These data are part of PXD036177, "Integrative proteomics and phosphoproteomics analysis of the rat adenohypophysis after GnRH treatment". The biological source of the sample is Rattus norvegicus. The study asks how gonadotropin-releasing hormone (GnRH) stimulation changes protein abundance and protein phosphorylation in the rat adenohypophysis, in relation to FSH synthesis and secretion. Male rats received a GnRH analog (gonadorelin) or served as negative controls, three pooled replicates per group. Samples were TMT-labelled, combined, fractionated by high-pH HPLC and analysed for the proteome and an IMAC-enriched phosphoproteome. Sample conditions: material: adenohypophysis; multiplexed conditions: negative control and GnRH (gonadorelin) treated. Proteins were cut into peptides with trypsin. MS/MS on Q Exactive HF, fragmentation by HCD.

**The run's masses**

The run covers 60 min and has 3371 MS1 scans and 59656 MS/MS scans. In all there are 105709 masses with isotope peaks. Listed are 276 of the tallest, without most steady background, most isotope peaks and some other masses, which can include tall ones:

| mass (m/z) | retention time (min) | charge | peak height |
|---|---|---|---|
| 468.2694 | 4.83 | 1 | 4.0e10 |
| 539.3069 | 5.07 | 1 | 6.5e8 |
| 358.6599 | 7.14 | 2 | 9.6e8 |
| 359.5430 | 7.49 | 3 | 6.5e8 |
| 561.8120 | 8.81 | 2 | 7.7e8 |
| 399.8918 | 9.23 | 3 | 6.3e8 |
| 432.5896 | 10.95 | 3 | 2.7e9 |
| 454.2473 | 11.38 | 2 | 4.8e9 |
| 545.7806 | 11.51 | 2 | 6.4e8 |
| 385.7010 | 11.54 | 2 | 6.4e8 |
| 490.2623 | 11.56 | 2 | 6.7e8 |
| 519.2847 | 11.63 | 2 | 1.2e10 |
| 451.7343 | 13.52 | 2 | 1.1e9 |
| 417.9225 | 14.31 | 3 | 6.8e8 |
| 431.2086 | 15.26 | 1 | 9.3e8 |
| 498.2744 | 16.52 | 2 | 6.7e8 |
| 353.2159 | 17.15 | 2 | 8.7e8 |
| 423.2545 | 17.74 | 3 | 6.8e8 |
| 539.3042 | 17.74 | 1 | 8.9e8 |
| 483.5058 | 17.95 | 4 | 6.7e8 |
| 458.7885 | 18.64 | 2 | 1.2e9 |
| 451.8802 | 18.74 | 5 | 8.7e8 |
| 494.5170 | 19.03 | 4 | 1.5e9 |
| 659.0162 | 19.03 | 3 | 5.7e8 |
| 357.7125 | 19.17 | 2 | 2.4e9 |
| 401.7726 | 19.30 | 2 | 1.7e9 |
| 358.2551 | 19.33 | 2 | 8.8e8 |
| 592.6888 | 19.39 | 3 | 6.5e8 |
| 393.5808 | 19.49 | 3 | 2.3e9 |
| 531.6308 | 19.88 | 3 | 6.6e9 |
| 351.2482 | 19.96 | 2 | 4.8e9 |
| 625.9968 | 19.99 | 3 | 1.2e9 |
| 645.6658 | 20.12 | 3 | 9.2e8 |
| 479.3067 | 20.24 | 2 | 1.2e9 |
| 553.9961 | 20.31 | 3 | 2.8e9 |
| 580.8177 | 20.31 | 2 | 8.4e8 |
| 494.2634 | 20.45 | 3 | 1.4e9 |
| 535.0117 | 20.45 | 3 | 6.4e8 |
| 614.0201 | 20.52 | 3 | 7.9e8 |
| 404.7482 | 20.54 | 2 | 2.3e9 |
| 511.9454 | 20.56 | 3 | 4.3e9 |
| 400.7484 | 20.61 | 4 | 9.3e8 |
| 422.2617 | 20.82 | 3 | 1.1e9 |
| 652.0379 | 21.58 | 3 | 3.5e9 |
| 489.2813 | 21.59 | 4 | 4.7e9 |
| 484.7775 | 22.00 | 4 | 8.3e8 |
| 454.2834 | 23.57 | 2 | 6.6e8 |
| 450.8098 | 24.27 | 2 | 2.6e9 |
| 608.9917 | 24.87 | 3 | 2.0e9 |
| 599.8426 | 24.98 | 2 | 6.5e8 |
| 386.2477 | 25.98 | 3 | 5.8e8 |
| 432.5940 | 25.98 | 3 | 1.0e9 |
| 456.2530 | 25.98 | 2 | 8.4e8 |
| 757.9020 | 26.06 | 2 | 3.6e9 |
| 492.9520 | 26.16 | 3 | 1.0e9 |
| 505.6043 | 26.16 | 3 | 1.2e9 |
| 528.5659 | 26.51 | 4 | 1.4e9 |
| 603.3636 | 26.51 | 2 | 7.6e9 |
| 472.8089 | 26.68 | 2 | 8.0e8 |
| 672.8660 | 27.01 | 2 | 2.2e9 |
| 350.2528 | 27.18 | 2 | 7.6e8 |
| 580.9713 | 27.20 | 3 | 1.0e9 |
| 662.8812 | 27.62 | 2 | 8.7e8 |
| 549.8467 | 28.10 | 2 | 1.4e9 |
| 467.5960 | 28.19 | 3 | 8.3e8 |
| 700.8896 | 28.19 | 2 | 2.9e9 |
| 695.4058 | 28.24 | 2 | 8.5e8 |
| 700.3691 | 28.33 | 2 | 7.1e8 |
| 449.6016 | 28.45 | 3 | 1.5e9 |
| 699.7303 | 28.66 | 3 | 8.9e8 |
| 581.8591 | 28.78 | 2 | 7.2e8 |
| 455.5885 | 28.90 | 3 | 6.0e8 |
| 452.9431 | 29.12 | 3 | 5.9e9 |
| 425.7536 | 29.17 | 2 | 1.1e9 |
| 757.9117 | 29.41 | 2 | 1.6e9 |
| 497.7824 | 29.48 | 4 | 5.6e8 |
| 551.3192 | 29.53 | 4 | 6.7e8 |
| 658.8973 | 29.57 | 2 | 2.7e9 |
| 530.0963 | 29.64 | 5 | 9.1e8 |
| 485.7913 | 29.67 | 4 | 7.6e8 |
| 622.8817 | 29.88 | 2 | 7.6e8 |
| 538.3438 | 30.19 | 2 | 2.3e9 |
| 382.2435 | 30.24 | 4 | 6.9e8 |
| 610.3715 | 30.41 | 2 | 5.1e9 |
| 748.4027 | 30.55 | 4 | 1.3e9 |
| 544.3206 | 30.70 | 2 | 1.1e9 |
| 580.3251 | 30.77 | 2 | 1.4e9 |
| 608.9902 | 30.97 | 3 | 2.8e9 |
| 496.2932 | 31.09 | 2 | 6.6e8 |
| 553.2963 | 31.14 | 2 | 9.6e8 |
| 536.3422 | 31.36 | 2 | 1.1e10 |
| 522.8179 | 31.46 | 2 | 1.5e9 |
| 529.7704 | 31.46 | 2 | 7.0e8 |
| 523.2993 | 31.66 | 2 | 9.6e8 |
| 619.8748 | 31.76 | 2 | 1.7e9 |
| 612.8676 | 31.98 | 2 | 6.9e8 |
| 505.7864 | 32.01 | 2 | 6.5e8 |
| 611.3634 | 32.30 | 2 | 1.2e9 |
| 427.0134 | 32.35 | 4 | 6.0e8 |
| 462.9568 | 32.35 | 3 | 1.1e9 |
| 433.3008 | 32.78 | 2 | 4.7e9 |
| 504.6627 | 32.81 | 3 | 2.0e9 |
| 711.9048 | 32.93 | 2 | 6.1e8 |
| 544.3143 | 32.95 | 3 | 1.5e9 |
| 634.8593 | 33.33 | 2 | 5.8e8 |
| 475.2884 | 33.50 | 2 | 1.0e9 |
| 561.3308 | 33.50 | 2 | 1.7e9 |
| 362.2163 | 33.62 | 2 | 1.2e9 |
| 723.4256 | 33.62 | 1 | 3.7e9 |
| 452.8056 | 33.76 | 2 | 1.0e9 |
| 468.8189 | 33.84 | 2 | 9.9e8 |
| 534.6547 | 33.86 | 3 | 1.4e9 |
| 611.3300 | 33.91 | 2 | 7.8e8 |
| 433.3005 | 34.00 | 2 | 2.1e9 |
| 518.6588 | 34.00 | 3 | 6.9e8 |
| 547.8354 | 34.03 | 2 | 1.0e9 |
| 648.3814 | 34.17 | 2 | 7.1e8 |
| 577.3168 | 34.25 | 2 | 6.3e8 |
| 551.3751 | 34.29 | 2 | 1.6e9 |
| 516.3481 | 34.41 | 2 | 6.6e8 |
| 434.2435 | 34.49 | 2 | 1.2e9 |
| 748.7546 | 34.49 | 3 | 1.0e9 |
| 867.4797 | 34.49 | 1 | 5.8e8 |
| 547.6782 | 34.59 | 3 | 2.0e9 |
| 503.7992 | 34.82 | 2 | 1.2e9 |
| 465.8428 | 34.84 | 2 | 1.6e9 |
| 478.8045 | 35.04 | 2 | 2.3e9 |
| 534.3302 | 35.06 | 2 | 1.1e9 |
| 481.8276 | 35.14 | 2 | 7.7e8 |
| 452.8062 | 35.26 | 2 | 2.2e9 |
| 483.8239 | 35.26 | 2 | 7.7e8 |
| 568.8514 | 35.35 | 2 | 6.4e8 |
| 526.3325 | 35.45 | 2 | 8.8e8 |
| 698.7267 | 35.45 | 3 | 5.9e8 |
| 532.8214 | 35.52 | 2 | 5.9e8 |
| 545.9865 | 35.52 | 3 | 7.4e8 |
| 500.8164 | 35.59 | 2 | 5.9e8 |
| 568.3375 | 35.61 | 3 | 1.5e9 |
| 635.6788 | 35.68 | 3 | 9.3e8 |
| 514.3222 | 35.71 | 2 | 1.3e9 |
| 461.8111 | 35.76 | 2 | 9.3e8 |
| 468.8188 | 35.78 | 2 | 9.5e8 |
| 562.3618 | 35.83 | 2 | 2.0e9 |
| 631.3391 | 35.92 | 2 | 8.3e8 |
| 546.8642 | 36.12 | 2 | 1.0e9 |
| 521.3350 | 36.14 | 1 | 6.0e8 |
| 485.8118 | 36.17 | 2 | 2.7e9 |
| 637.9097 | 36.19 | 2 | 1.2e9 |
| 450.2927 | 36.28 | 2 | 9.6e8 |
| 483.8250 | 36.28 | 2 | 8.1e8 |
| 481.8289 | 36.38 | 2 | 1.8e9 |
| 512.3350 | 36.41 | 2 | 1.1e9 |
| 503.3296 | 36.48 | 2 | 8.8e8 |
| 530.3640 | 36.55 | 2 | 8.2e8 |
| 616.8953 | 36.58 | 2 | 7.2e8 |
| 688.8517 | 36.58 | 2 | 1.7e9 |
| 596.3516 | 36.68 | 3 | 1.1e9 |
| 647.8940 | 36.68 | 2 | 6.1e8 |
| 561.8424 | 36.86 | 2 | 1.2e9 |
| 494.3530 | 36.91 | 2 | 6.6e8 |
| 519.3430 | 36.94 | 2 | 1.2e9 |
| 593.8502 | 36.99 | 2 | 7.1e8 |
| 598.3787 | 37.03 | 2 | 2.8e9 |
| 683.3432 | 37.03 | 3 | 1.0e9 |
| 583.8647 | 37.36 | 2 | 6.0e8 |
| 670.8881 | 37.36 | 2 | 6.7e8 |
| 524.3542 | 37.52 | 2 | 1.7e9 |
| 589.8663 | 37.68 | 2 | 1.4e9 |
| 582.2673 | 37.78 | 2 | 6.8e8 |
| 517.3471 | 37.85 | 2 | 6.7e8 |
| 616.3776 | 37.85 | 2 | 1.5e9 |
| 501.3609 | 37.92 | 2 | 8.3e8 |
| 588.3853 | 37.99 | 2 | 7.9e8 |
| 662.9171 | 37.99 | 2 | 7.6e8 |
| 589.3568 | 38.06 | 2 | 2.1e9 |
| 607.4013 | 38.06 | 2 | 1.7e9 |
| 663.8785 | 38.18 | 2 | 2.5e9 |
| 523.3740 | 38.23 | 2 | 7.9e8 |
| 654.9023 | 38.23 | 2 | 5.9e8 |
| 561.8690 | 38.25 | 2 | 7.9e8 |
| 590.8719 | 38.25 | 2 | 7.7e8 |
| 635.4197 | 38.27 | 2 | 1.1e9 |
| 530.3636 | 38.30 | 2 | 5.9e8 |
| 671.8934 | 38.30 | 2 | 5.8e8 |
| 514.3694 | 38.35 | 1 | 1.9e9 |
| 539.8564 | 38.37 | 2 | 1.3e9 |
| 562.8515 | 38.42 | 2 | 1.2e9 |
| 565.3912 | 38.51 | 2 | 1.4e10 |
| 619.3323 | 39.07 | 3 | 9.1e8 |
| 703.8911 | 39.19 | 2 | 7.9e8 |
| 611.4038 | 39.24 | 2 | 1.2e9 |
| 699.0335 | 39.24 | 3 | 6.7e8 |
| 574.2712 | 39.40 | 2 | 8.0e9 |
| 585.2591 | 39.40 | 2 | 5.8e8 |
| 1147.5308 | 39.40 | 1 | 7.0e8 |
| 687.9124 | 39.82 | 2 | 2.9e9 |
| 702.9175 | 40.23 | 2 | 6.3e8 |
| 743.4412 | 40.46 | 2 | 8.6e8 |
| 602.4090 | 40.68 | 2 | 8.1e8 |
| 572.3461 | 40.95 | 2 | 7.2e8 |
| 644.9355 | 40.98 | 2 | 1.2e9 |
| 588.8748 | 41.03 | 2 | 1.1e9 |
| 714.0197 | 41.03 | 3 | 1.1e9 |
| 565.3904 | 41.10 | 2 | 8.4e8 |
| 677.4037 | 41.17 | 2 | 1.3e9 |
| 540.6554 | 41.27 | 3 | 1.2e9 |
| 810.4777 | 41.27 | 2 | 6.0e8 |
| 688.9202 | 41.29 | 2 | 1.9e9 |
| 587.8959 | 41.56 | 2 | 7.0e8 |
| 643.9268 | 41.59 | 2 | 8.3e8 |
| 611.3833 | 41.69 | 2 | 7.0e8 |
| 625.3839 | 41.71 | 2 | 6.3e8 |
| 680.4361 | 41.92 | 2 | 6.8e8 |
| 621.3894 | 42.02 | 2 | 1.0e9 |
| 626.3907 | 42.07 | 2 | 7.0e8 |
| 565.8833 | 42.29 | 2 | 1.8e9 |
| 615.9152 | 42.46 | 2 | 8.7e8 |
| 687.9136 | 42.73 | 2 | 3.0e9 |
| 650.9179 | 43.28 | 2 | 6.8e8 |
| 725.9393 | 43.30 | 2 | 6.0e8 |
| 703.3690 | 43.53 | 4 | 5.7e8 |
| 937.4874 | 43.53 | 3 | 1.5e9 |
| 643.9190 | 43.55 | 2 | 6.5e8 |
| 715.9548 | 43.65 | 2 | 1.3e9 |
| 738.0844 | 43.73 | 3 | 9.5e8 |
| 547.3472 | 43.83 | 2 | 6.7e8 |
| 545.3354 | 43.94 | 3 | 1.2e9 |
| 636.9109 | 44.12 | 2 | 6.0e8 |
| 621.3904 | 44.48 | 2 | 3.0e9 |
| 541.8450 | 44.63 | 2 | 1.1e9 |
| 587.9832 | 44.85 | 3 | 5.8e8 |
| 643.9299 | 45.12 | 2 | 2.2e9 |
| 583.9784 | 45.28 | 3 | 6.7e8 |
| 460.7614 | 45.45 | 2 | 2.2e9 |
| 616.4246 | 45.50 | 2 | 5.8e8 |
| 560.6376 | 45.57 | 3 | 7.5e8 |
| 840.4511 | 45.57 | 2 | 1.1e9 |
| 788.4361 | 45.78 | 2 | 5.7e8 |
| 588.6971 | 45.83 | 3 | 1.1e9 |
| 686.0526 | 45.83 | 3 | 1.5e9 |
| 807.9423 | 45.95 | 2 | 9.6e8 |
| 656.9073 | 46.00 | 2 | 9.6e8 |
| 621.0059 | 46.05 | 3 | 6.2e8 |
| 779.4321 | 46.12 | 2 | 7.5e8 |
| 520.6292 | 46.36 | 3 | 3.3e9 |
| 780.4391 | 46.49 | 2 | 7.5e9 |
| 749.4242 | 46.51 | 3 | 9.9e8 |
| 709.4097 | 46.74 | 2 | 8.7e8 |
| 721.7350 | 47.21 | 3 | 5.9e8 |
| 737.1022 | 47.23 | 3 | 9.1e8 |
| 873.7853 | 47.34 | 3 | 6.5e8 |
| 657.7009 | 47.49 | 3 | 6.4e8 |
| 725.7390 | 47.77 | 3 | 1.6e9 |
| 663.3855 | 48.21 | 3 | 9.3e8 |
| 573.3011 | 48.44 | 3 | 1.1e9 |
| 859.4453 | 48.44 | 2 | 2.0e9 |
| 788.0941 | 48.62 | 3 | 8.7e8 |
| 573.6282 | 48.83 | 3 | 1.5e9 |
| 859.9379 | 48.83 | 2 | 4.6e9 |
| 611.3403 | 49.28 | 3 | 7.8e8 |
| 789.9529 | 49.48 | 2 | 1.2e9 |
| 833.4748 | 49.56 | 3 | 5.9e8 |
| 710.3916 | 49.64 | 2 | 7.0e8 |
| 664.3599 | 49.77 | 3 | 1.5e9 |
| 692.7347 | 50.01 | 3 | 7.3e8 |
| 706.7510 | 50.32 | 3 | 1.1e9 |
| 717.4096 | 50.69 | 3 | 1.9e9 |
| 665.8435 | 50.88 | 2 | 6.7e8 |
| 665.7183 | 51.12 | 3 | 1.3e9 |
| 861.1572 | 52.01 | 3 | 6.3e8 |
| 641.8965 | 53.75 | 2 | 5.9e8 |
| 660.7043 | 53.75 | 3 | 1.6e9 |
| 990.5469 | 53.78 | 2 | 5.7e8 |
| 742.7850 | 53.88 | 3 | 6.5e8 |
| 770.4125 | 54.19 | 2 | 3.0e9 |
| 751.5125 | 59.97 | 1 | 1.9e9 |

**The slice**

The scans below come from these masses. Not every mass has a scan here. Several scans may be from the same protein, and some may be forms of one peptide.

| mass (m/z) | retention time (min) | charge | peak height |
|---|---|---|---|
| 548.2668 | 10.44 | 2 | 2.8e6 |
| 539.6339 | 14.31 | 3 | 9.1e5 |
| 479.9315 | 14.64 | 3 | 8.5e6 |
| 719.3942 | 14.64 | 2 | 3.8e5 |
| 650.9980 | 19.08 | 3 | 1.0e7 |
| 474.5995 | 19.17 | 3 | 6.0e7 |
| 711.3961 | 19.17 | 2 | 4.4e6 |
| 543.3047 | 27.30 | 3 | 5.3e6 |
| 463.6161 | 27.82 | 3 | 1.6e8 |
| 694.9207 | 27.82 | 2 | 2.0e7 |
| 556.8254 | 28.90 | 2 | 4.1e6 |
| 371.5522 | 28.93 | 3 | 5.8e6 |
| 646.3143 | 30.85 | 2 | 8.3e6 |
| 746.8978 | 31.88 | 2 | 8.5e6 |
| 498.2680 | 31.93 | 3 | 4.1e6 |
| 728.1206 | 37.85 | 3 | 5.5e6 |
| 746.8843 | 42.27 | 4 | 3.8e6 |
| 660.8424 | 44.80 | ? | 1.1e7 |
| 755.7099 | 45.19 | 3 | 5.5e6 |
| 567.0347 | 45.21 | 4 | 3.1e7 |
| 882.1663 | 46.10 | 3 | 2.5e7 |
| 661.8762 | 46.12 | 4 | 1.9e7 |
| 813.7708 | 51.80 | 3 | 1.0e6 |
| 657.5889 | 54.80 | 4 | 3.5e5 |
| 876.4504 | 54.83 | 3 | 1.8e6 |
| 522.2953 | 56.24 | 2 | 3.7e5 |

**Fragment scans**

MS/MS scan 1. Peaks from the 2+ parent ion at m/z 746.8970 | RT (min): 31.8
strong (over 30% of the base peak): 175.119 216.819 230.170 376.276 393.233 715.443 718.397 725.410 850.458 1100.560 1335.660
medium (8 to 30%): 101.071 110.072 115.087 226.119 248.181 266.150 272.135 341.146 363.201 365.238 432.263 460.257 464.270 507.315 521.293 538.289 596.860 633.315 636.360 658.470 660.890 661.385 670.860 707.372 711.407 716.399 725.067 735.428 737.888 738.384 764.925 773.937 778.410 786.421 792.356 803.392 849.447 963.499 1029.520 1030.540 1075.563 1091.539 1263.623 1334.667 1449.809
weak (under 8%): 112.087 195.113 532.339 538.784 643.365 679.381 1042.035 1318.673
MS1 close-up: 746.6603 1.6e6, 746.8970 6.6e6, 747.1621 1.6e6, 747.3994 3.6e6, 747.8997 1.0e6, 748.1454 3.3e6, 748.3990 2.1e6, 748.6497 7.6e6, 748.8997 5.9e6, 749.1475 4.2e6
ID: [TMT6plex]-YAGWAANQINR (confidence 0.99)
Assigned peaks: 101.071: imm Q; 112.087: imm R-NH3; 175.119: y1; 230.170: tag ion; 272.135: y2-NH3; 365.238: a1; 393.233: b1; 464.270: b2; 521.293: b3; 679.381: a4; 707.372: b4; 737.888: parent-H2O²⁺; 738.384: parent-NH3²⁺; 778.410: b5; 786.421: y7; 849.447: b6; 1029.520: y9; 1091.539: b8; 1100.560: y10; 1318.673: b10
Apparently also in the isolation window: [TMT6plex]-AK[TMT6plex]PPPGGEQEPPPPAPQDVEMK[TMT6plex], charge 4, m/z 746.66; its peaks: 376.276: y1; 507.315: y2; 636.360: y3; 658.470: b2; 735.428: y4; 850.458: y5; 1075.563: y7; 1449.809: b10

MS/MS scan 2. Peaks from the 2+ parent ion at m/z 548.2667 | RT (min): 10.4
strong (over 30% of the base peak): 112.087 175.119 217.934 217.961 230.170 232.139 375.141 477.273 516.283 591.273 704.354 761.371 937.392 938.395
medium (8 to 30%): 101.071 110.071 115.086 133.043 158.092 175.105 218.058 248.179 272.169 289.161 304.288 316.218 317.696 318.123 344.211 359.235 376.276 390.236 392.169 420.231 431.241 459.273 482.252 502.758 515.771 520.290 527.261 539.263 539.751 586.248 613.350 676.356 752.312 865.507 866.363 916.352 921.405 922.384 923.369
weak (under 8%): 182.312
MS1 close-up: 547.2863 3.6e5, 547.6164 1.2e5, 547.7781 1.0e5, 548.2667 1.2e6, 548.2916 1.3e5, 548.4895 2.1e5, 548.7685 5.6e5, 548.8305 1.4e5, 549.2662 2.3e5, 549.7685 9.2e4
ID: [TMT6plex]-NSC[Carbamidomethyl]IGC[Carbamidomethyl]R (confidence 0.99)
Assigned peaks: 112.087: imm R-NH3; 133.043: imm C(cam); 158.092: y1-NH3; 175.119: y1; 230.170: tag ion; 316.218: a1; 318.123: y2-NH3; 344.211: b1; 375.141: y3-NH3; 392.169: y3; 431.241: b2; 539.751: parent-NH3²⁺; 591.273: b3; 676.356: a4; 704.354: b4; 752.312: y6; 761.371: b5; 921.405: b6

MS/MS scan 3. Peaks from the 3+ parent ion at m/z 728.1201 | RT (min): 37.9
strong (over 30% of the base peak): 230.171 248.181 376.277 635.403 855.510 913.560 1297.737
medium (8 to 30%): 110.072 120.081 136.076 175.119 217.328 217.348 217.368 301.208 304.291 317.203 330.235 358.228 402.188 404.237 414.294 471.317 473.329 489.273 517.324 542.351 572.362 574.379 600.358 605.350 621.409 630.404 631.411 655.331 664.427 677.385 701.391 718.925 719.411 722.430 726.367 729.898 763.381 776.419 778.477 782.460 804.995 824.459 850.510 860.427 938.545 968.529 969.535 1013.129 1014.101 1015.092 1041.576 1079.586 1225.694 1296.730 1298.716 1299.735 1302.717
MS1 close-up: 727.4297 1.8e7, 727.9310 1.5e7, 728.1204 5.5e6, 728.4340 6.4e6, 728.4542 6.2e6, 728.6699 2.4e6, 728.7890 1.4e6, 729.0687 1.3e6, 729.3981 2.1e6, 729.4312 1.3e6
ID: [TMT6plex]-QLALAEGK[TMT6plex]PIETPK[TMT6plex] (confidence 0.99)
Assigned peaks: 230.171: tag ion; 330.235: a1; 358.228: b1; 376.277: y1; 471.317: b2; 473.329: y2; 542.351: b3; 574.379: y3; 635.403: b8²⁺; 664.427: y8²⁺; 804.995: b11²⁺; 855.510: b6; 913.560: y6

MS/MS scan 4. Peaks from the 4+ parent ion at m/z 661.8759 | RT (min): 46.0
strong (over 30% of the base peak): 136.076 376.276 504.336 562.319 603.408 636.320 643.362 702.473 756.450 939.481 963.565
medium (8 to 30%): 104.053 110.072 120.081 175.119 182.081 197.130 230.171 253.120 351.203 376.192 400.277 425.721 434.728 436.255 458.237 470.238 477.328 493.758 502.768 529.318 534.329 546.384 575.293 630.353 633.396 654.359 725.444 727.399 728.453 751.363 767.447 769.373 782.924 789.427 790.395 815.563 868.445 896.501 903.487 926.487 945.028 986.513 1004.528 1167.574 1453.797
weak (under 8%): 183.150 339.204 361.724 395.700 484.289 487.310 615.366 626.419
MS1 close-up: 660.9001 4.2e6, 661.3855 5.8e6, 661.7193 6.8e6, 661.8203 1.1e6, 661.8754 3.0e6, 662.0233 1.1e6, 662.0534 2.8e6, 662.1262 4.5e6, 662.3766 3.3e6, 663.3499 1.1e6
ID: [TMT6plex]-GLENLPPLQPQQHPVLPVPGER (confidence 0.99)
Assigned peaks: 110.072: imm H; 175.119: y1; 230.171: tag ion; 339.204: int PLQ; 351.203: int PVPG; 400.277: b2; 436.255: int PPLQ; 458.237: y4; 529.318: b3; 615.366: a4; 630.353: y17³⁺; 643.362: b4; 654.359: y6; 727.399: y13²⁺; 728.453: a5; 756.450: b5; 767.447: y7; 782.924: y14-NH3²⁺; 896.501: y16²⁺; 945.028: y17²⁺; 963.565: y9; 1453.797: y13
Apparently also in the isolation window: [TMT6plex]-DYQPGITYIVVQK[TMT6plex], charge 3, m/z 661.39; its peaks: 376.276: y1; 504.336: y2; 603.408: y3; 636.320: b3; 702.473: y4; 790.395: b5; 815.563: y5; 1004.528: b7

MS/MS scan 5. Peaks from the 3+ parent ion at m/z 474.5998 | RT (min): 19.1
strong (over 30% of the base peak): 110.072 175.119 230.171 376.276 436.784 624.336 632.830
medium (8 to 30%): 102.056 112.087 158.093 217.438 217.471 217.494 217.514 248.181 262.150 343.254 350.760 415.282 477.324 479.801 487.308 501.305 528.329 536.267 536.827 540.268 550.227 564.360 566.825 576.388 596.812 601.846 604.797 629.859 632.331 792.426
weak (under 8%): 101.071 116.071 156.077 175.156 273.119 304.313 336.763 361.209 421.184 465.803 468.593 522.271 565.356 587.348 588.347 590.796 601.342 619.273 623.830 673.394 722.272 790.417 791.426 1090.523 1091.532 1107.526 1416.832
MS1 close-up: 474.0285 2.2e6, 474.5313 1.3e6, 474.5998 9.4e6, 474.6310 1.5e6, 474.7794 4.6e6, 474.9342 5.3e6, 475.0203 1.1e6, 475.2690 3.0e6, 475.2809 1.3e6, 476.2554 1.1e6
ID: [TMT6plex]-IK[TMT6plex]GDEMDR (confidence 0.99)
Assigned peaks: 102.056: imm E; 112.087: imm R-NH3; 158.093: y1-NH3; 175.119: y1; 230.171: tag ion; 273.119: y2-NH3; 343.254: b1; 350.760: b2²⁺; 421.184: y3; 436.784: b4²⁺; 468.593: parent-H2O³⁺; 501.305: b5²⁺; 540.268: y7²⁺; 550.227: y4; 566.825: b6²⁺; 624.336: b7²⁺; 722.272: y6

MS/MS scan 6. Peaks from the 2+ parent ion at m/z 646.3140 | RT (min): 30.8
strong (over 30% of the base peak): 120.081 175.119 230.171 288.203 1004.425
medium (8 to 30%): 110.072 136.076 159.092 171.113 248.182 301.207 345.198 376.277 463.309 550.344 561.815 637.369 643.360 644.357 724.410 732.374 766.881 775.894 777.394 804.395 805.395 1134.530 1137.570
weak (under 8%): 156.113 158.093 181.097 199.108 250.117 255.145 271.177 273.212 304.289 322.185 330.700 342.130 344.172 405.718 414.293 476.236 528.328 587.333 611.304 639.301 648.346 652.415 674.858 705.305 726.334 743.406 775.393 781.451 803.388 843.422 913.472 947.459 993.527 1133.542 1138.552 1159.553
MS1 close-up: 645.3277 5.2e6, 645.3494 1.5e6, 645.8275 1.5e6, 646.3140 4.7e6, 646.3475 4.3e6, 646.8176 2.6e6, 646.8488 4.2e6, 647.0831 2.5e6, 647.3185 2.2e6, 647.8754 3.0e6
ID: [TMT6plex]-DMYSYDIR (confidence 0.99)
Assigned peaks: 136.076: imm Y; 158.093: y1-NH3; 175.119: y1; 230.171: tag ion; 271.177: y2-NH3; 288.203: y2; 345.198: b1; 476.236: b2; 611.304: a3; 639.301: b3; 726.334: b4; 1004.425: b6

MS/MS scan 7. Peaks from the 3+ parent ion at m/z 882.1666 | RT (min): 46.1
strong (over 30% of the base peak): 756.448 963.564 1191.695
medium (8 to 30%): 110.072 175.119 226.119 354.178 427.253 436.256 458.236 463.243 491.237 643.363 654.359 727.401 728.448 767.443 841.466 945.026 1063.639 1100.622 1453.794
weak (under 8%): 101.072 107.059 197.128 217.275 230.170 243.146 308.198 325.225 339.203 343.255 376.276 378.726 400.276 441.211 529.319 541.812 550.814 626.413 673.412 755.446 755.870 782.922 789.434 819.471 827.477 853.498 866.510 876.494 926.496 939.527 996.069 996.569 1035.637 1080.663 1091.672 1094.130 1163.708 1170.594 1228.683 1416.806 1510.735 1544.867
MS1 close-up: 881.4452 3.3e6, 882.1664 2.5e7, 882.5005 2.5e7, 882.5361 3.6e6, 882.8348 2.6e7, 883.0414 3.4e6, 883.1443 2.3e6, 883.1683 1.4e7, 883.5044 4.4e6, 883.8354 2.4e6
Same neutral mass as scan 4, at another charge and at about the same time. Shared peaks include that scan's y1, y4, y6, y7, y9, y13, y13²⁺ and y17²⁺.
ID: [TMT6plex]-GLENLPPLQPQQHPVLPVPGER (confidence 0.99)
Assigned peaks: 101.072: imm Q; 110.072: imm H; 175.119: y1; 197.128: int PV; 226.119: int QP; 230.170: tag ion; 308.198: int LPP; 339.203: int PLQ; 354.178: int QPQ; 400.276: b2; 436.256: int PPLQ; 441.211: y4-NH3; 458.236: y4; 491.237: int PQQH; 529.319: b3; 541.812: y10-H2O²⁺; 550.814: y10²⁺; 643.363: b4; 654.359: y6; 727.401: y13²⁺; 728.448: a5; 756.448: b5; 767.443: y7; 782.922: y14-NH3²⁺; 841.466: b13²⁺; 853.498: b6; 866.510: y8; 876.494: parent-NH3³⁺; 939.527: b15²⁺; 945.026: y17²⁺; 963.564: y9; 996.069: b16²⁺; 996.569: b16²⁺ iso1; 1035.637: a8; 1063.639: b8; 1094.130: b18²⁺; 1100.622: y10; 1163.708: a9; 1191.695: b9; 1228.683: y11; 1416.806: b11; 1453.794: y13; 1544.867: b12

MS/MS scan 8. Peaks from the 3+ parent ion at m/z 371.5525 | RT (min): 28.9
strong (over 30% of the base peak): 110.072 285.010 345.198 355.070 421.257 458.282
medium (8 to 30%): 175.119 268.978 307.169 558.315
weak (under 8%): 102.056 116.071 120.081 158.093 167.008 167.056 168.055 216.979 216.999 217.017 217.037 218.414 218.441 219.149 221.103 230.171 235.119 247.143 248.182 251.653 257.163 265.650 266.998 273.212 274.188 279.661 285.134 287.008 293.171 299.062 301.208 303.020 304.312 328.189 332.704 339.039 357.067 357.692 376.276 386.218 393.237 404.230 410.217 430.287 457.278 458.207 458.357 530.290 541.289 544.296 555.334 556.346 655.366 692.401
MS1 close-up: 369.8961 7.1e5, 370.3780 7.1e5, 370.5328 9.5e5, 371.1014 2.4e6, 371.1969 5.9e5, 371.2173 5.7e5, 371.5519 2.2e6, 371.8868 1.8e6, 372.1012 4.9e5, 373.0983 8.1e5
ID: [TMT6plex]-DLPHFVR (confidence 0.99)
Assigned peaks: 110.072: imm H; 120.081: imm F; 158.093: y1-NH3; 175.119: y1; 219.149: int FV-CO; 230.171: tag ion; 235.119: int PH; 247.143: int FV; 257.163: y2-NH3; 274.188: y2; 279.661: y4²⁺; 285.134: int HF; 328.189: y5²⁺; 345.198: b1; 404.230: y3-NH3; 421.257: y3; 430.287: a2; 458.282: b2; 541.289: y4-NH3; 555.334: b3; 558.315: y4; 655.366: y5

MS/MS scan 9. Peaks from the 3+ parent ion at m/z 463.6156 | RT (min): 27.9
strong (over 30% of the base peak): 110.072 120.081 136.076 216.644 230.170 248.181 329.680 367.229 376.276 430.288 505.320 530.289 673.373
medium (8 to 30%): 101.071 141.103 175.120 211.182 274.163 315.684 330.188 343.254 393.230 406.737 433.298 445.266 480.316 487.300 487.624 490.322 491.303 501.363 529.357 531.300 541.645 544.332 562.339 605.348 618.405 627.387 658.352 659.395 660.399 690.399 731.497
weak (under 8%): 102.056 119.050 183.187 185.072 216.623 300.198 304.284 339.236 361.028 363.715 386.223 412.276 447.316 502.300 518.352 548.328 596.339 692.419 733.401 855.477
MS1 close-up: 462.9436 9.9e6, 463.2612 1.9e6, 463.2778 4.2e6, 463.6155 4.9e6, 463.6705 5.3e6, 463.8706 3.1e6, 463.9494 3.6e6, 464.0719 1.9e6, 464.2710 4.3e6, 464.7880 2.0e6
ID: [TMT6plex]-YHQLLEK[TMT6plex] (confidence 0.98)
Assigned peaks: 101.071: imm Q; 102.056: imm E; 110.072: imm H; 136.076: imm Y; 230.170: tag ion; 329.680: b3²⁺; 376.276: y1; 386.223: b4²⁺; 393.230: b1; 487.300: y2-H2O; 502.300: a2; 505.320: y2; 530.289: b2; 618.405: y3; 658.352: b3; 731.497: y4

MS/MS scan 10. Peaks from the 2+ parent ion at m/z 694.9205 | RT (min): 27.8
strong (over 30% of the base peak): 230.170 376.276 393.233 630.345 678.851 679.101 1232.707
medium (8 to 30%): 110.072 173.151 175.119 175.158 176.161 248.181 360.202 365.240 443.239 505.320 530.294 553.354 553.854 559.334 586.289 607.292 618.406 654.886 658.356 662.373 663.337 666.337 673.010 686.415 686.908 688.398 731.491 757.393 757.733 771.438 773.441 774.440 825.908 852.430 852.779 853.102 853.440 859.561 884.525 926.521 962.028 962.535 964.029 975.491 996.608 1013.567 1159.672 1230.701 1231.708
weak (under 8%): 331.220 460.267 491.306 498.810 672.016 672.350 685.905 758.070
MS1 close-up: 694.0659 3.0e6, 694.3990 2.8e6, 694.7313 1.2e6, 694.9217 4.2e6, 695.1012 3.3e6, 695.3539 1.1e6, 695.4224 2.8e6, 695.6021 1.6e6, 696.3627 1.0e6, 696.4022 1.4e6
Same neutral mass as scan 9, at another charge and at about the same time. Recurring here: scan 9's b1, b2, b3, y1, y2, y3 and y4.
ID: [TMT6plex]-YHQLLEK[TMT6plex] (confidence 0.99)
Assigned peaks: 110.072: imm H; 230.170: tag ion; 365.240: a1; 376.276: y1; 393.233: b1; 498.810: y6²⁺; 505.320: y2; 530.294: b2; 618.406: y3; 658.356: b3; 686.415: parent-NH3²⁺; 731.491: y4; 771.438: b4; 884.525: b5; 996.608: y6; 1013.567: b6

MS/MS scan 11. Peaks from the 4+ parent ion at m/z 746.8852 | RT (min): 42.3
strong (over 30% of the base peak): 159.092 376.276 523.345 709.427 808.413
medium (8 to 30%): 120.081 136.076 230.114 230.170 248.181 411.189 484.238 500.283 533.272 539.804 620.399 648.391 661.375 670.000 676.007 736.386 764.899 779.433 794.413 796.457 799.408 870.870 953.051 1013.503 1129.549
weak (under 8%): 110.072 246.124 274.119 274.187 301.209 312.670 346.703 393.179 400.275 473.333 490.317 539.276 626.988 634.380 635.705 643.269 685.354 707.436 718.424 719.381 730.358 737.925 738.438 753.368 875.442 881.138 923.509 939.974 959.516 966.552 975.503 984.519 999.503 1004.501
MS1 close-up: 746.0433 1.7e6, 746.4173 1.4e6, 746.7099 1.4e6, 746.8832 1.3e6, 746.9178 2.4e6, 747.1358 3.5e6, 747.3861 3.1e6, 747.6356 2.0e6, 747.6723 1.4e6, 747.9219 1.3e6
ID: [TMT6plex]-LSC[Carbamidomethyl]K[TMT6plex]TSGYTFSTSYM[Oxidation]SWFK[TMT6plex] (confidence 0.90)
Assigned peaks: 120.081: imm F; 136.076: imm Y; 159.092: imm W; 230.170: tag ion; 346.703: y3-NH3²⁺; 376.276: y1; 523.345: y2; 709.427: y3; 779.433: y4-NH3; 796.457: y4; 1129.549: b16-H2O²⁺

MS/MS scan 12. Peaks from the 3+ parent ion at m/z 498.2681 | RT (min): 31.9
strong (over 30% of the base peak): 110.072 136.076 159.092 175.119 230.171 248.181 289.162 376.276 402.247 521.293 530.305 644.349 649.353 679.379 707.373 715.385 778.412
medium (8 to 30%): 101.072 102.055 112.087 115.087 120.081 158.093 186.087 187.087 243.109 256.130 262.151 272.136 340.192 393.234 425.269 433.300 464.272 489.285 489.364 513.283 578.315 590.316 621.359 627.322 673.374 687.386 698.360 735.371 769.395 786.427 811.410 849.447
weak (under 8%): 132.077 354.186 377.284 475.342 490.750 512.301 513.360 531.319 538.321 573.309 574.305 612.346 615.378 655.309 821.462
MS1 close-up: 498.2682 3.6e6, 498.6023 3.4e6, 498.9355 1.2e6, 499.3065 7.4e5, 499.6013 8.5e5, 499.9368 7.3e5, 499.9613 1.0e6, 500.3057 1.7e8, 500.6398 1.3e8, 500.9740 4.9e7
The same neutral mass as scan 1, at another charge and at about the same time. Recurring here: scan 1's b1, b2, b3, b4, b5, b6, y1 and y7.
ID: [TMT6plex]-YAGWAANQINR (confidence 0.99)
Assigned peaks: 101.072: imm Q; 112.087: imm R-NH3; 136.076: imm Y; 158.093: y1-NH3; 159.092: imm W; 175.119: y1; 186.087: int AN; 230.171: tag ion; 243.109: int NQ; 272.136: y2-NH3; 289.162: y2; 393.234: b1; 402.247: y3; 464.272: b2; 513.283: y4-NH3; 521.293: b3; 530.305: y4; 627.322: y5-NH3; 644.349: y5; 679.379: a4; 698.360: y6-NH3; 707.373: b4; 715.385: y6; 769.395: y7-NH3; 778.412: b5; 786.427: y7; 849.447: b6

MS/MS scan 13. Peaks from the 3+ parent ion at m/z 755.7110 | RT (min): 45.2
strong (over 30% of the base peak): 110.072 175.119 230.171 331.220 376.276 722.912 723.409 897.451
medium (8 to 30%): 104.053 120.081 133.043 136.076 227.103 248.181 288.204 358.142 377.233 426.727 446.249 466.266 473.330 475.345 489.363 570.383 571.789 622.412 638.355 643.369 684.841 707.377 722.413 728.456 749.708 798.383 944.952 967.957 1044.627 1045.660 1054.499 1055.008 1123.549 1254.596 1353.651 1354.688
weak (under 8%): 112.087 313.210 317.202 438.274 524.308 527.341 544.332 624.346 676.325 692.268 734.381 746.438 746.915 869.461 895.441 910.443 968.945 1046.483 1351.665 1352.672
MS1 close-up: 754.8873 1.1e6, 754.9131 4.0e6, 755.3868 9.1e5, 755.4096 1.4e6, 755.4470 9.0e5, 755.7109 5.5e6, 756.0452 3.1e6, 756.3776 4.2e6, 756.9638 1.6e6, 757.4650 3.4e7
ID: [TMT6plex]-FFGGC[Carbamidomethyl]VPEMVLTHDDRR (confidence 0.99)
Assigned peaks: 104.053: imm M; 110.072: imm H; 112.087: imm R-NH3; 120.081: imm F; 133.043: imm C(cam); 175.119: y1; 230.171: tag ion; 313.210: y2-H2O; 331.220: y2; 358.142: int PEM; 446.249: y3; 524.308: b2; 571.789: y9²⁺; 638.355: b4; 676.325: y11-NH3²⁺; 684.841: y11²⁺; 734.381: y12²⁺; 749.708: parent-H2O³⁺; 798.383: b5; 869.461: a6; 895.441: y7-NH3; 897.451: b6; 910.443: b14²⁺; 944.952: y16²⁺; 967.957: b15²⁺; 1123.549: b8; 1254.596: b9; 1353.651: b10

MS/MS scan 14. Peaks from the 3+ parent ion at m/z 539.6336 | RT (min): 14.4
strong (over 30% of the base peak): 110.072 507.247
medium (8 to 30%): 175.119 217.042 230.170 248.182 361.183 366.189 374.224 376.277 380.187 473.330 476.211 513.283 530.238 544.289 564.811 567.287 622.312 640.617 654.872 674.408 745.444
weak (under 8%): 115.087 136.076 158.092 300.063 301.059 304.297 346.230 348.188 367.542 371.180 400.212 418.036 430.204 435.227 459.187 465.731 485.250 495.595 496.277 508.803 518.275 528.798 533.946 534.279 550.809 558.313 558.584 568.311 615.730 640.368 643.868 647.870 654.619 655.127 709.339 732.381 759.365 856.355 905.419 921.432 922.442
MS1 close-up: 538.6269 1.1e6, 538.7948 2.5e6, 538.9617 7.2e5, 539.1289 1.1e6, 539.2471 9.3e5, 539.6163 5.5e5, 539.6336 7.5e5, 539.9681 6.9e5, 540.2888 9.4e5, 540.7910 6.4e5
ID: [TMT6plex]-M[Oxidation]SASHIASNPK[TMT6plex] (confidence 0.99)
Assigned peaks: 110.072: imm H; 230.170: tag ion; 371.180: b5-H2O²⁺; 376.277: y1; 380.187: b5²⁺; 473.330: y2; 558.313: b4-CH4SO; 622.312: b4; 674.408: y4; 745.444: y5; 759.365: b5

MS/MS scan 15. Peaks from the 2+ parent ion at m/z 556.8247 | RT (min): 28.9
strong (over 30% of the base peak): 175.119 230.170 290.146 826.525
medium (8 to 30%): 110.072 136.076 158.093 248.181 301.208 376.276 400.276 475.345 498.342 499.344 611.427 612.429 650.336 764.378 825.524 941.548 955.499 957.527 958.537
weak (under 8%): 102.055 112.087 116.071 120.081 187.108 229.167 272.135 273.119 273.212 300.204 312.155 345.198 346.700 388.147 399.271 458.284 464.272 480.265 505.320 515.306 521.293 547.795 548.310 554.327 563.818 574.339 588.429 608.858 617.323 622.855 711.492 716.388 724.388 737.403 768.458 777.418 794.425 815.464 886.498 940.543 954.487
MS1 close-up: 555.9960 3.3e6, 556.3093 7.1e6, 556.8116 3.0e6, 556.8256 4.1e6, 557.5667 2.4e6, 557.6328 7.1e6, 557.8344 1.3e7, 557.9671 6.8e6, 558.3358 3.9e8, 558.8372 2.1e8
Same neutral mass as scan 8, at another charge and at about the same time. Shared peaks include scan 8's b1, b2 and y1.
ID: [TMT6plex]-DLPHFVR (confidence 0.90)
Assigned peaks: 110.072: imm H; 112.087: imm R-NH3; 120.081: imm F; 158.093: y1-NH3; 175.119: y1; 230.170: tag ion; 345.198: b1; 346.700: b4²⁺; 458.284: b2; 548.310: parent-NH3²⁺; 768.458: y6

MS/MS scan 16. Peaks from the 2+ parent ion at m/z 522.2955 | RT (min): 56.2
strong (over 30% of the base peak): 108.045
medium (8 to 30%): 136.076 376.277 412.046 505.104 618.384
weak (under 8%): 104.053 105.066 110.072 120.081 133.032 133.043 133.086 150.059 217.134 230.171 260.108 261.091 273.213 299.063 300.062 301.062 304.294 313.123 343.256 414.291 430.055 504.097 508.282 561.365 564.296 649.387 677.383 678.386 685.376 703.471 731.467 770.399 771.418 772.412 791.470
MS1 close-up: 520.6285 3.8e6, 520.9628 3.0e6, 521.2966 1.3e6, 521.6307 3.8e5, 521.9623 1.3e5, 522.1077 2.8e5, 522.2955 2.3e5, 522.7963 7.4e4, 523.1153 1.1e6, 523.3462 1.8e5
ID: [TMT6plex]-ALFGLYM (confidence 0.75)
Assigned peaks: 104.053: imm M; 120.081: imm F; 136.076: imm Y; 150.059: y1; 230.171: tag ion; 273.213: a1; 313.123: y2; 414.291: b2; 561.365: b3; 618.384: b4; 703.471: a5; 731.467: b5

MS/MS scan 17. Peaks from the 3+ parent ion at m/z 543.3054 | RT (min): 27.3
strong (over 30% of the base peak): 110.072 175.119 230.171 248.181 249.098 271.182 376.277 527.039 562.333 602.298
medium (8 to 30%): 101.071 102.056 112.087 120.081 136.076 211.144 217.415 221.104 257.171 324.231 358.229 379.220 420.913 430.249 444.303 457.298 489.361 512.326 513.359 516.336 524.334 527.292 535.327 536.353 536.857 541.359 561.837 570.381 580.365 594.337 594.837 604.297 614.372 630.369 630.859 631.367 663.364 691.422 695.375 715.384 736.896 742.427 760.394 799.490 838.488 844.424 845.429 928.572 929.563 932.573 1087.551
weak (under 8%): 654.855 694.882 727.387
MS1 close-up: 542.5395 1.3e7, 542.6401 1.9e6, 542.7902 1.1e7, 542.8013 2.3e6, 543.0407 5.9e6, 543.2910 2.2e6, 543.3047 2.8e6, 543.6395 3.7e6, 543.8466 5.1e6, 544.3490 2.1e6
ID: [TMT6plex]-AELAQETDPLRR (confidence 0.99)
Assigned peaks: 101.071: imm Q; 102.056: imm E; 112.087: imm R-NH3; 175.119: y1; 230.171: tag ion; 271.182: y4²⁺; 379.220: y6²⁺; 430.249: b2; 444.303: y3; 524.334: y4-NH3; 541.359: y4; 614.372: b4; 727.387: b11²⁺; 742.427: b5; 1087.551: b8

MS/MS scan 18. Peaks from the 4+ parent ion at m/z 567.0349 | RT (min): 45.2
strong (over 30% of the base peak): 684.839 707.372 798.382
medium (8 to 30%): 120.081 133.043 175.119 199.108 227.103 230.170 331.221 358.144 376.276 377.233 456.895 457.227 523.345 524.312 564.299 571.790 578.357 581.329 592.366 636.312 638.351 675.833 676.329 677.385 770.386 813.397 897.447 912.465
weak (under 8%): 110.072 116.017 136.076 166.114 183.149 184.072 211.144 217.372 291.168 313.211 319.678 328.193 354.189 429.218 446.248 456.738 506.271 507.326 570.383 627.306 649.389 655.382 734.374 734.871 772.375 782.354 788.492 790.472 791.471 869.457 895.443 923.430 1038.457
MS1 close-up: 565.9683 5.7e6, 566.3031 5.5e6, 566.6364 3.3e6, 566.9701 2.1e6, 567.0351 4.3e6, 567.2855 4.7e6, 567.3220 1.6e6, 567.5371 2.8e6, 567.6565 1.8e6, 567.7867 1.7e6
Same neutral mass as scan 13, in a different charge state and at about the same time. Recurring here: that scan's b5, b6, y1, y2, y3, y9²⁺, y11²⁺ and y12²⁺.
ID: [TMT6plex]-FFGGC[Carbamidomethyl]VPEMVLTHDDRR (confidence 0.99)
Assigned peaks: 110.072: imm H; 120.081: imm F; 133.043: imm C(cam); 166.114: y2²⁺; 175.119: y1; 199.108: int PE-CO; 227.103: int PE; 230.170: tag ion; 313.211: y2-H2O; 331.221: y2; 358.144: int PEM; 429.218: y3-NH3; 446.248: y3; 456.738: y7²⁺; 456.895: y11³⁺; 457.227: y11³⁺ iso1; 506.271: y8²⁺; 524.312: b2; 571.790: y9²⁺; 581.329: b3; 627.306: y10-H2O²⁺; 636.312: y10²⁺; 638.351: b4; 675.833: y11-H2O²⁺; 676.329: y11-NH3²⁺; 684.839: y11²⁺; 734.374: y12²⁺; 734.871: y12²⁺ iso1; 770.386: a5; 782.354: y6-NH3; 798.382: b5; 869.457: a6; 895.443: y7-NH3; 897.447: b6; 912.465: y7

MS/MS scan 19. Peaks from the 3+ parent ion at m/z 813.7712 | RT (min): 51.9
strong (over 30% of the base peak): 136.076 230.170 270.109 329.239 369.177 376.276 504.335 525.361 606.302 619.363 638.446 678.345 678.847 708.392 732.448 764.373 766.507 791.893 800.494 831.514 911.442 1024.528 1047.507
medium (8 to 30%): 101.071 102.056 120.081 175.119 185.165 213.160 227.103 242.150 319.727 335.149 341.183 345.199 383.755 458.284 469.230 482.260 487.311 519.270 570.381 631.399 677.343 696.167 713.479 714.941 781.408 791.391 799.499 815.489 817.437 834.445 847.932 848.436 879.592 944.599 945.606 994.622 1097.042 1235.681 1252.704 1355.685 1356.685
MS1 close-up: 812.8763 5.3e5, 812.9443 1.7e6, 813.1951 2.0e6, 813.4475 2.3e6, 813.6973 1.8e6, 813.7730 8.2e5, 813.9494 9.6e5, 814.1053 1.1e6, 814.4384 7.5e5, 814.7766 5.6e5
ID: [TMT6plex]-VPVLQLDSGNYLFSASAIC[Carbamidomethyl]R (confidence 0.99)
Assigned peaks: 101.071: imm Q; 120.081: imm F; 136.076: imm Y; 175.119: y1; 230.170: tag ion; 329.239: b1; 335.149: y2; 519.270: y4; 525.361: b3; 606.302: y5; 638.446: b4; 677.343: y6; 764.373: y7; 766.507: b5; 879.592: b6; 911.442: y8; 994.622: b7; 1024.528: y9; 1047.507: y19-NH3²⁺; 1235.681: b10-NH3; 1252.704: b10
Apparently also in the isolation window: [TMT6plex]-ILFHGEGDQEPELEPGDVIIVLDQK[TMT6plex], charge 4, m/z 812.94; its peaks: 376.276: y1; 504.335: y2; 619.363: y3; 732.448: y4; 831.514: y5; 944.599: y6; 1355.685: b10

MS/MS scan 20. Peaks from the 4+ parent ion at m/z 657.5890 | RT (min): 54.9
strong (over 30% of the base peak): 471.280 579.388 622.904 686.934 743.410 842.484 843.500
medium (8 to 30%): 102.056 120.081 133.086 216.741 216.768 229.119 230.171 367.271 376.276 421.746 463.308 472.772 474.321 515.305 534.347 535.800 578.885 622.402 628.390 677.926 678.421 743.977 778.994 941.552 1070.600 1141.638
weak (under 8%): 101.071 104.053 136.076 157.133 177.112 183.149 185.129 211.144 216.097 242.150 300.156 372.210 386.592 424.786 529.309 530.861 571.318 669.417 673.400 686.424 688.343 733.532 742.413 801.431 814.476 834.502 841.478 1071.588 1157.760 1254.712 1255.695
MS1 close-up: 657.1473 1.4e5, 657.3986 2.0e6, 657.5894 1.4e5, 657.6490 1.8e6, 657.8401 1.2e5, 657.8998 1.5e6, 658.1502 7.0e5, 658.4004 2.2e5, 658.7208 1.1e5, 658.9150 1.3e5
ID: [TMT6plex]-NSEQIMEVGEELINDYASK[TMT6plex] (confidence 0.90)
Assigned peaks: 101.071: imm Q; 102.056: imm E; 104.053: imm M; 136.076: imm Y; 230.171: tag ion; 376.276: y1; 463.308: y2; 534.347: y3; 688.343: b4; 801.431: b5
Apparently also in the isolation window: [TMT6plex]-DGLLDVVEALQSPLVDK[TMT6plex]K[TMT6plex], charge 4, m/z 657.40; its peaks: 515.305: b3; 628.390: b4; 733.532: y2; 743.410: b5; 842.484: b6; 941.552: b7; 1070.600: b8; 1141.638: b9; 1157.760: y6; 1254.712: b10

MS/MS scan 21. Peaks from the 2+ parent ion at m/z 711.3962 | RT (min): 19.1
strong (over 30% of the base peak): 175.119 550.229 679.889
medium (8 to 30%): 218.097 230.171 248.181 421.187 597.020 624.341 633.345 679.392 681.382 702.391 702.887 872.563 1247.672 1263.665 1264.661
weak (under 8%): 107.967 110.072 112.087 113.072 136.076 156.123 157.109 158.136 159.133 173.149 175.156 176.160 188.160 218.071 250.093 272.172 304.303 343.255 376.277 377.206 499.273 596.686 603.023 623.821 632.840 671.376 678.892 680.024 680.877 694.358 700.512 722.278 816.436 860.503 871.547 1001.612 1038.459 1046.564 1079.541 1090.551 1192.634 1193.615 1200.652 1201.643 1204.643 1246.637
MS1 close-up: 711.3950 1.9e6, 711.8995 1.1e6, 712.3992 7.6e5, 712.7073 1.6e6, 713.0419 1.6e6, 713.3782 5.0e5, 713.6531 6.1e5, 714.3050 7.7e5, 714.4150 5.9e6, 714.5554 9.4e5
The same neutral mass as scan 5, at another charge and at about the same time. Shared peaks include scan 5's b1, b7²⁺, y1, y3, y4 and y6.
ID: [TMT6plex]-IK[TMT6plex]GDEMDR (confidence 0.98)
Assigned peaks: 112.087: imm R-NH3; 157.109: y1-H2O; 175.119: y1; 230.171: tag ion; 343.255: b1; 421.187: y3; 550.229: y4; 624.341: b7²⁺; 700.512: b2; 702.391: parent-H2O²⁺; 702.887: parent-NH3²⁺; 722.278: y6; 872.563: b4; 1001.612: b5; 1079.541: y7; 1247.672: b7

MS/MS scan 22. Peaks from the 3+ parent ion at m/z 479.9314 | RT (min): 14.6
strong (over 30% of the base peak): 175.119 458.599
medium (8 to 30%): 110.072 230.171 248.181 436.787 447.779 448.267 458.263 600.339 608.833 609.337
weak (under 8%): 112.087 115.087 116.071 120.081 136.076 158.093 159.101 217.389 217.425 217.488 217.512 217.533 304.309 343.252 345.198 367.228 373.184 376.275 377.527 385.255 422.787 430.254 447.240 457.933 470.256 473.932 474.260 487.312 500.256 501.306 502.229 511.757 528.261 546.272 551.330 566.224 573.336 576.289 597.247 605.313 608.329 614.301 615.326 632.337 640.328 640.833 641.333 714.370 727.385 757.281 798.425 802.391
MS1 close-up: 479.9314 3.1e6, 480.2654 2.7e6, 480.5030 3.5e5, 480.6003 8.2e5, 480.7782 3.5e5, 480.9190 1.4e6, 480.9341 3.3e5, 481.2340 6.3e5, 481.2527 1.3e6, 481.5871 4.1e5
Compared with scan 21, the neutral mass is about 15.99 Da heavier. The peaks in common include that scan's b1 and y1. Moved by the same mass, divided by the ion's charge: that scan's b7²⁺ to 632.337, y4 to 566.224.
ID: [TMT6plex]-IK[TMT6plex]GDEM[Oxidation]DR (confidence 0.90)
Assigned peaks: 112.087: imm R-NH3; 158.093: y1-NH3; 175.119: y1; 230.171: tag ion; 343.252: b1; 373.184: y3-CH4SO; 436.787: b4²⁺; 458.599: parent-CH4SO³⁺; 473.932: parent-H2O³⁺; 474.260: parent-NH3³⁺; 501.306: b5²⁺; 502.229: y4-CH4SO; 566.224: y4; 632.337: b7²⁺

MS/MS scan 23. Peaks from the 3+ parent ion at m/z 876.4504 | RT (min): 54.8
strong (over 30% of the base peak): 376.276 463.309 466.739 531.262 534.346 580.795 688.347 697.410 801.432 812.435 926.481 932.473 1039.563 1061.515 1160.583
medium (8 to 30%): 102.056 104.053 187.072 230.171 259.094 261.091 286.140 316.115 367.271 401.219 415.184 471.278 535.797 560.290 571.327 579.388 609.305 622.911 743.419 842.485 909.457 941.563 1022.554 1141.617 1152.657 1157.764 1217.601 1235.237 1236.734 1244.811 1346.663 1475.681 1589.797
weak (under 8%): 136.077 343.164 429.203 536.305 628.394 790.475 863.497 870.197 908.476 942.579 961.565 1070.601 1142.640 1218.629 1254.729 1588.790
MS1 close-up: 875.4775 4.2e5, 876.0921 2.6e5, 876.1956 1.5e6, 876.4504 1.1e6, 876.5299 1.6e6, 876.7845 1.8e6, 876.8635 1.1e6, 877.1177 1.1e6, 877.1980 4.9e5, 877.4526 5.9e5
The same neutral mass as scan 20, in a different charge state and at about the same time. Shared peaks include that scan's b4, b5, y1, y2 and y3.
ID: [TMT6plex]-NSEQIMEVGEELINDYASK[TMT6plex] (confidence 0.99)
Assigned peaks: 102.056: imm E; 104.053: imm M; 136.077: imm Y; 187.072: int GE; 230.171: tag ion; 259.094: int EE; 261.091: int ME; 286.140: int EVG; 316.115: int GEE; 343.164: int IND; 376.276: y1; 415.184: int EVGE; 463.309: y2; 534.346: y3; 560.290: b3; 688.347: b4; 697.410: y4; 801.432: b5; 812.435: y5; 908.476: y6-H2O; 909.457: y6-NH3; 926.481: y6; 932.473: b6; 1039.563: y7; 1061.515: b7; 1152.657: y8; 1160.583: b8; 1217.601: b9; 1475.681: b11
Apparently also in the isolation window: [TMT6plex]-DGLLDVVEALQSPLVDK[TMT6plex]K[TMT6plex], charge 3, m/z 876.19; its peaks: 743.419: b5; 842.485: b6; 1070.601: b8; 1157.764: y6

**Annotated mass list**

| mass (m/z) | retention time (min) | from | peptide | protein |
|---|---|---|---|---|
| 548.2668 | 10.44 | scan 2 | [TMT6plex]-NSC[Carbamidomethyl]IGC[Carbamidomethyl]R | Pold1 |
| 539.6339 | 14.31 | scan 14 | [TMT6plex]-M[Oxidation]SASHIASNPK[TMT6plex] | Emc2 |
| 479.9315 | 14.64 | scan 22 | [TMT6plex]-IK[TMT6plex]GDEM[Oxidation]DR | Mars1 |
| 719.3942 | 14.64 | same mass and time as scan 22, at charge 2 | [TMT6plex]-IK[TMT6plex]GDEM[Oxidation]DR | Mars1 |
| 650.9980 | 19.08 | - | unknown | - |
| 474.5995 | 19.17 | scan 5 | [TMT6plex]-IK[TMT6plex]GDEMDR | Mars1 |
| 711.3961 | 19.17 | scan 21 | [TMT6plex]-IK[TMT6plex]GDEMDR | Mars1 |
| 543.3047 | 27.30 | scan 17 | [TMT6plex]-AELAQETDPLRR | Pold1 |
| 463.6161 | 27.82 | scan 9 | [TMT6plex]-YHQLLEK[TMT6plex] | Mars1 |
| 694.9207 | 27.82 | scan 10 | [TMT6plex]-YHQLLEK[TMT6plex] | Mars1 |
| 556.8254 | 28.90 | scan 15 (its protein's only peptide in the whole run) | [TMT6plex]-DLPHFVR | Clp1 (rests on one peptide) |
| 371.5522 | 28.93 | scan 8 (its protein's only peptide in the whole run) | [TMT6plex]-DLPHFVR | Clp1 (rests on one peptide) |
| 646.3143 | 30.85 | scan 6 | [TMT6plex]-DMYSYDIR | Sardh |
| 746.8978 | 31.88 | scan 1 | [TMT6plex]-YAGWAANQINR | Emc2 |
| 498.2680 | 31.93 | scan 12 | [TMT6plex]-YAGWAANQINR | Emc2 |
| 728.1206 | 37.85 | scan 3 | [TMT6plex]-QLALAEGK[TMT6plex]PIETPK[TMT6plex] | Mars1 |
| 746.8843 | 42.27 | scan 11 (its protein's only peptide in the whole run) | [TMT6plex]-LSC[Carbamidomethyl]K[TMT6plex]TSGYTFSTSYM[Oxidation]SWFK[TMT6plex] | Ig-like domain-containing protein (A0A8I6AKH5) (rests on one peptide) |
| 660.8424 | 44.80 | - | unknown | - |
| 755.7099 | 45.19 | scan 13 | [TMT6plex]-FFGGC[Carbamidomethyl]VPEMVLTHDDRR | Mars1 |
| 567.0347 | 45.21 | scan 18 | [TMT6plex]-FFGGC[Carbamidomethyl]VPEMVLTHDDRR | Mars1 |
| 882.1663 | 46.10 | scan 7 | [TMT6plex]-GLENLPPLQPQQHPVLPVPGER | Mars1 |
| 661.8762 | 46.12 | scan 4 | [TMT6plex]-GLENLPPLQPQQHPVLPVPGER | Mars1 |
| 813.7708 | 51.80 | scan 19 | [TMT6plex]-VPVLQLDSGNYLFSASAIC[Carbamidomethyl]R | Mars1 |
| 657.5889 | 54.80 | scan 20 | [TMT6plex]-NSEQIMEVGEELINDYASK[TMT6plex] | Emc2 |
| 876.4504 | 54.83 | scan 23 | [TMT6plex]-NSEQIMEVGEELINDYASK[TMT6plex] | Emc2 |
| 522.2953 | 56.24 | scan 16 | [TMT6plex]-ALFGLYM (uncertain) | Emc2, if the peptide is right |

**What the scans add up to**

- Scans 1, 12, 14, 20 and 23: 3 peptides of ER membrane protein complex subunit 2 (Emc2, B0BNG0). These scans cover residues 29-47, 234-244 and 256-266 of its 297 residues. Scan 16 may belong here too.
- Scans 2 and 17: 2 peptides of DNA polymerase delta catalytic subunit (Pold1, O54747). These scans cover residues 668-679 and 1006-1012 of its 1103 residues.
- Scans 3, 4, 5, 7, 9, 10, 13, 18, 19, 21 and 22: 6 peptides of Methionine--tRNA ligase, cytoplasmic (Mars1, D3Z941). These scans cover residues 48-67, 245-266, 666-682, 694-700, 730-737 and 884-897 of its 979 residues.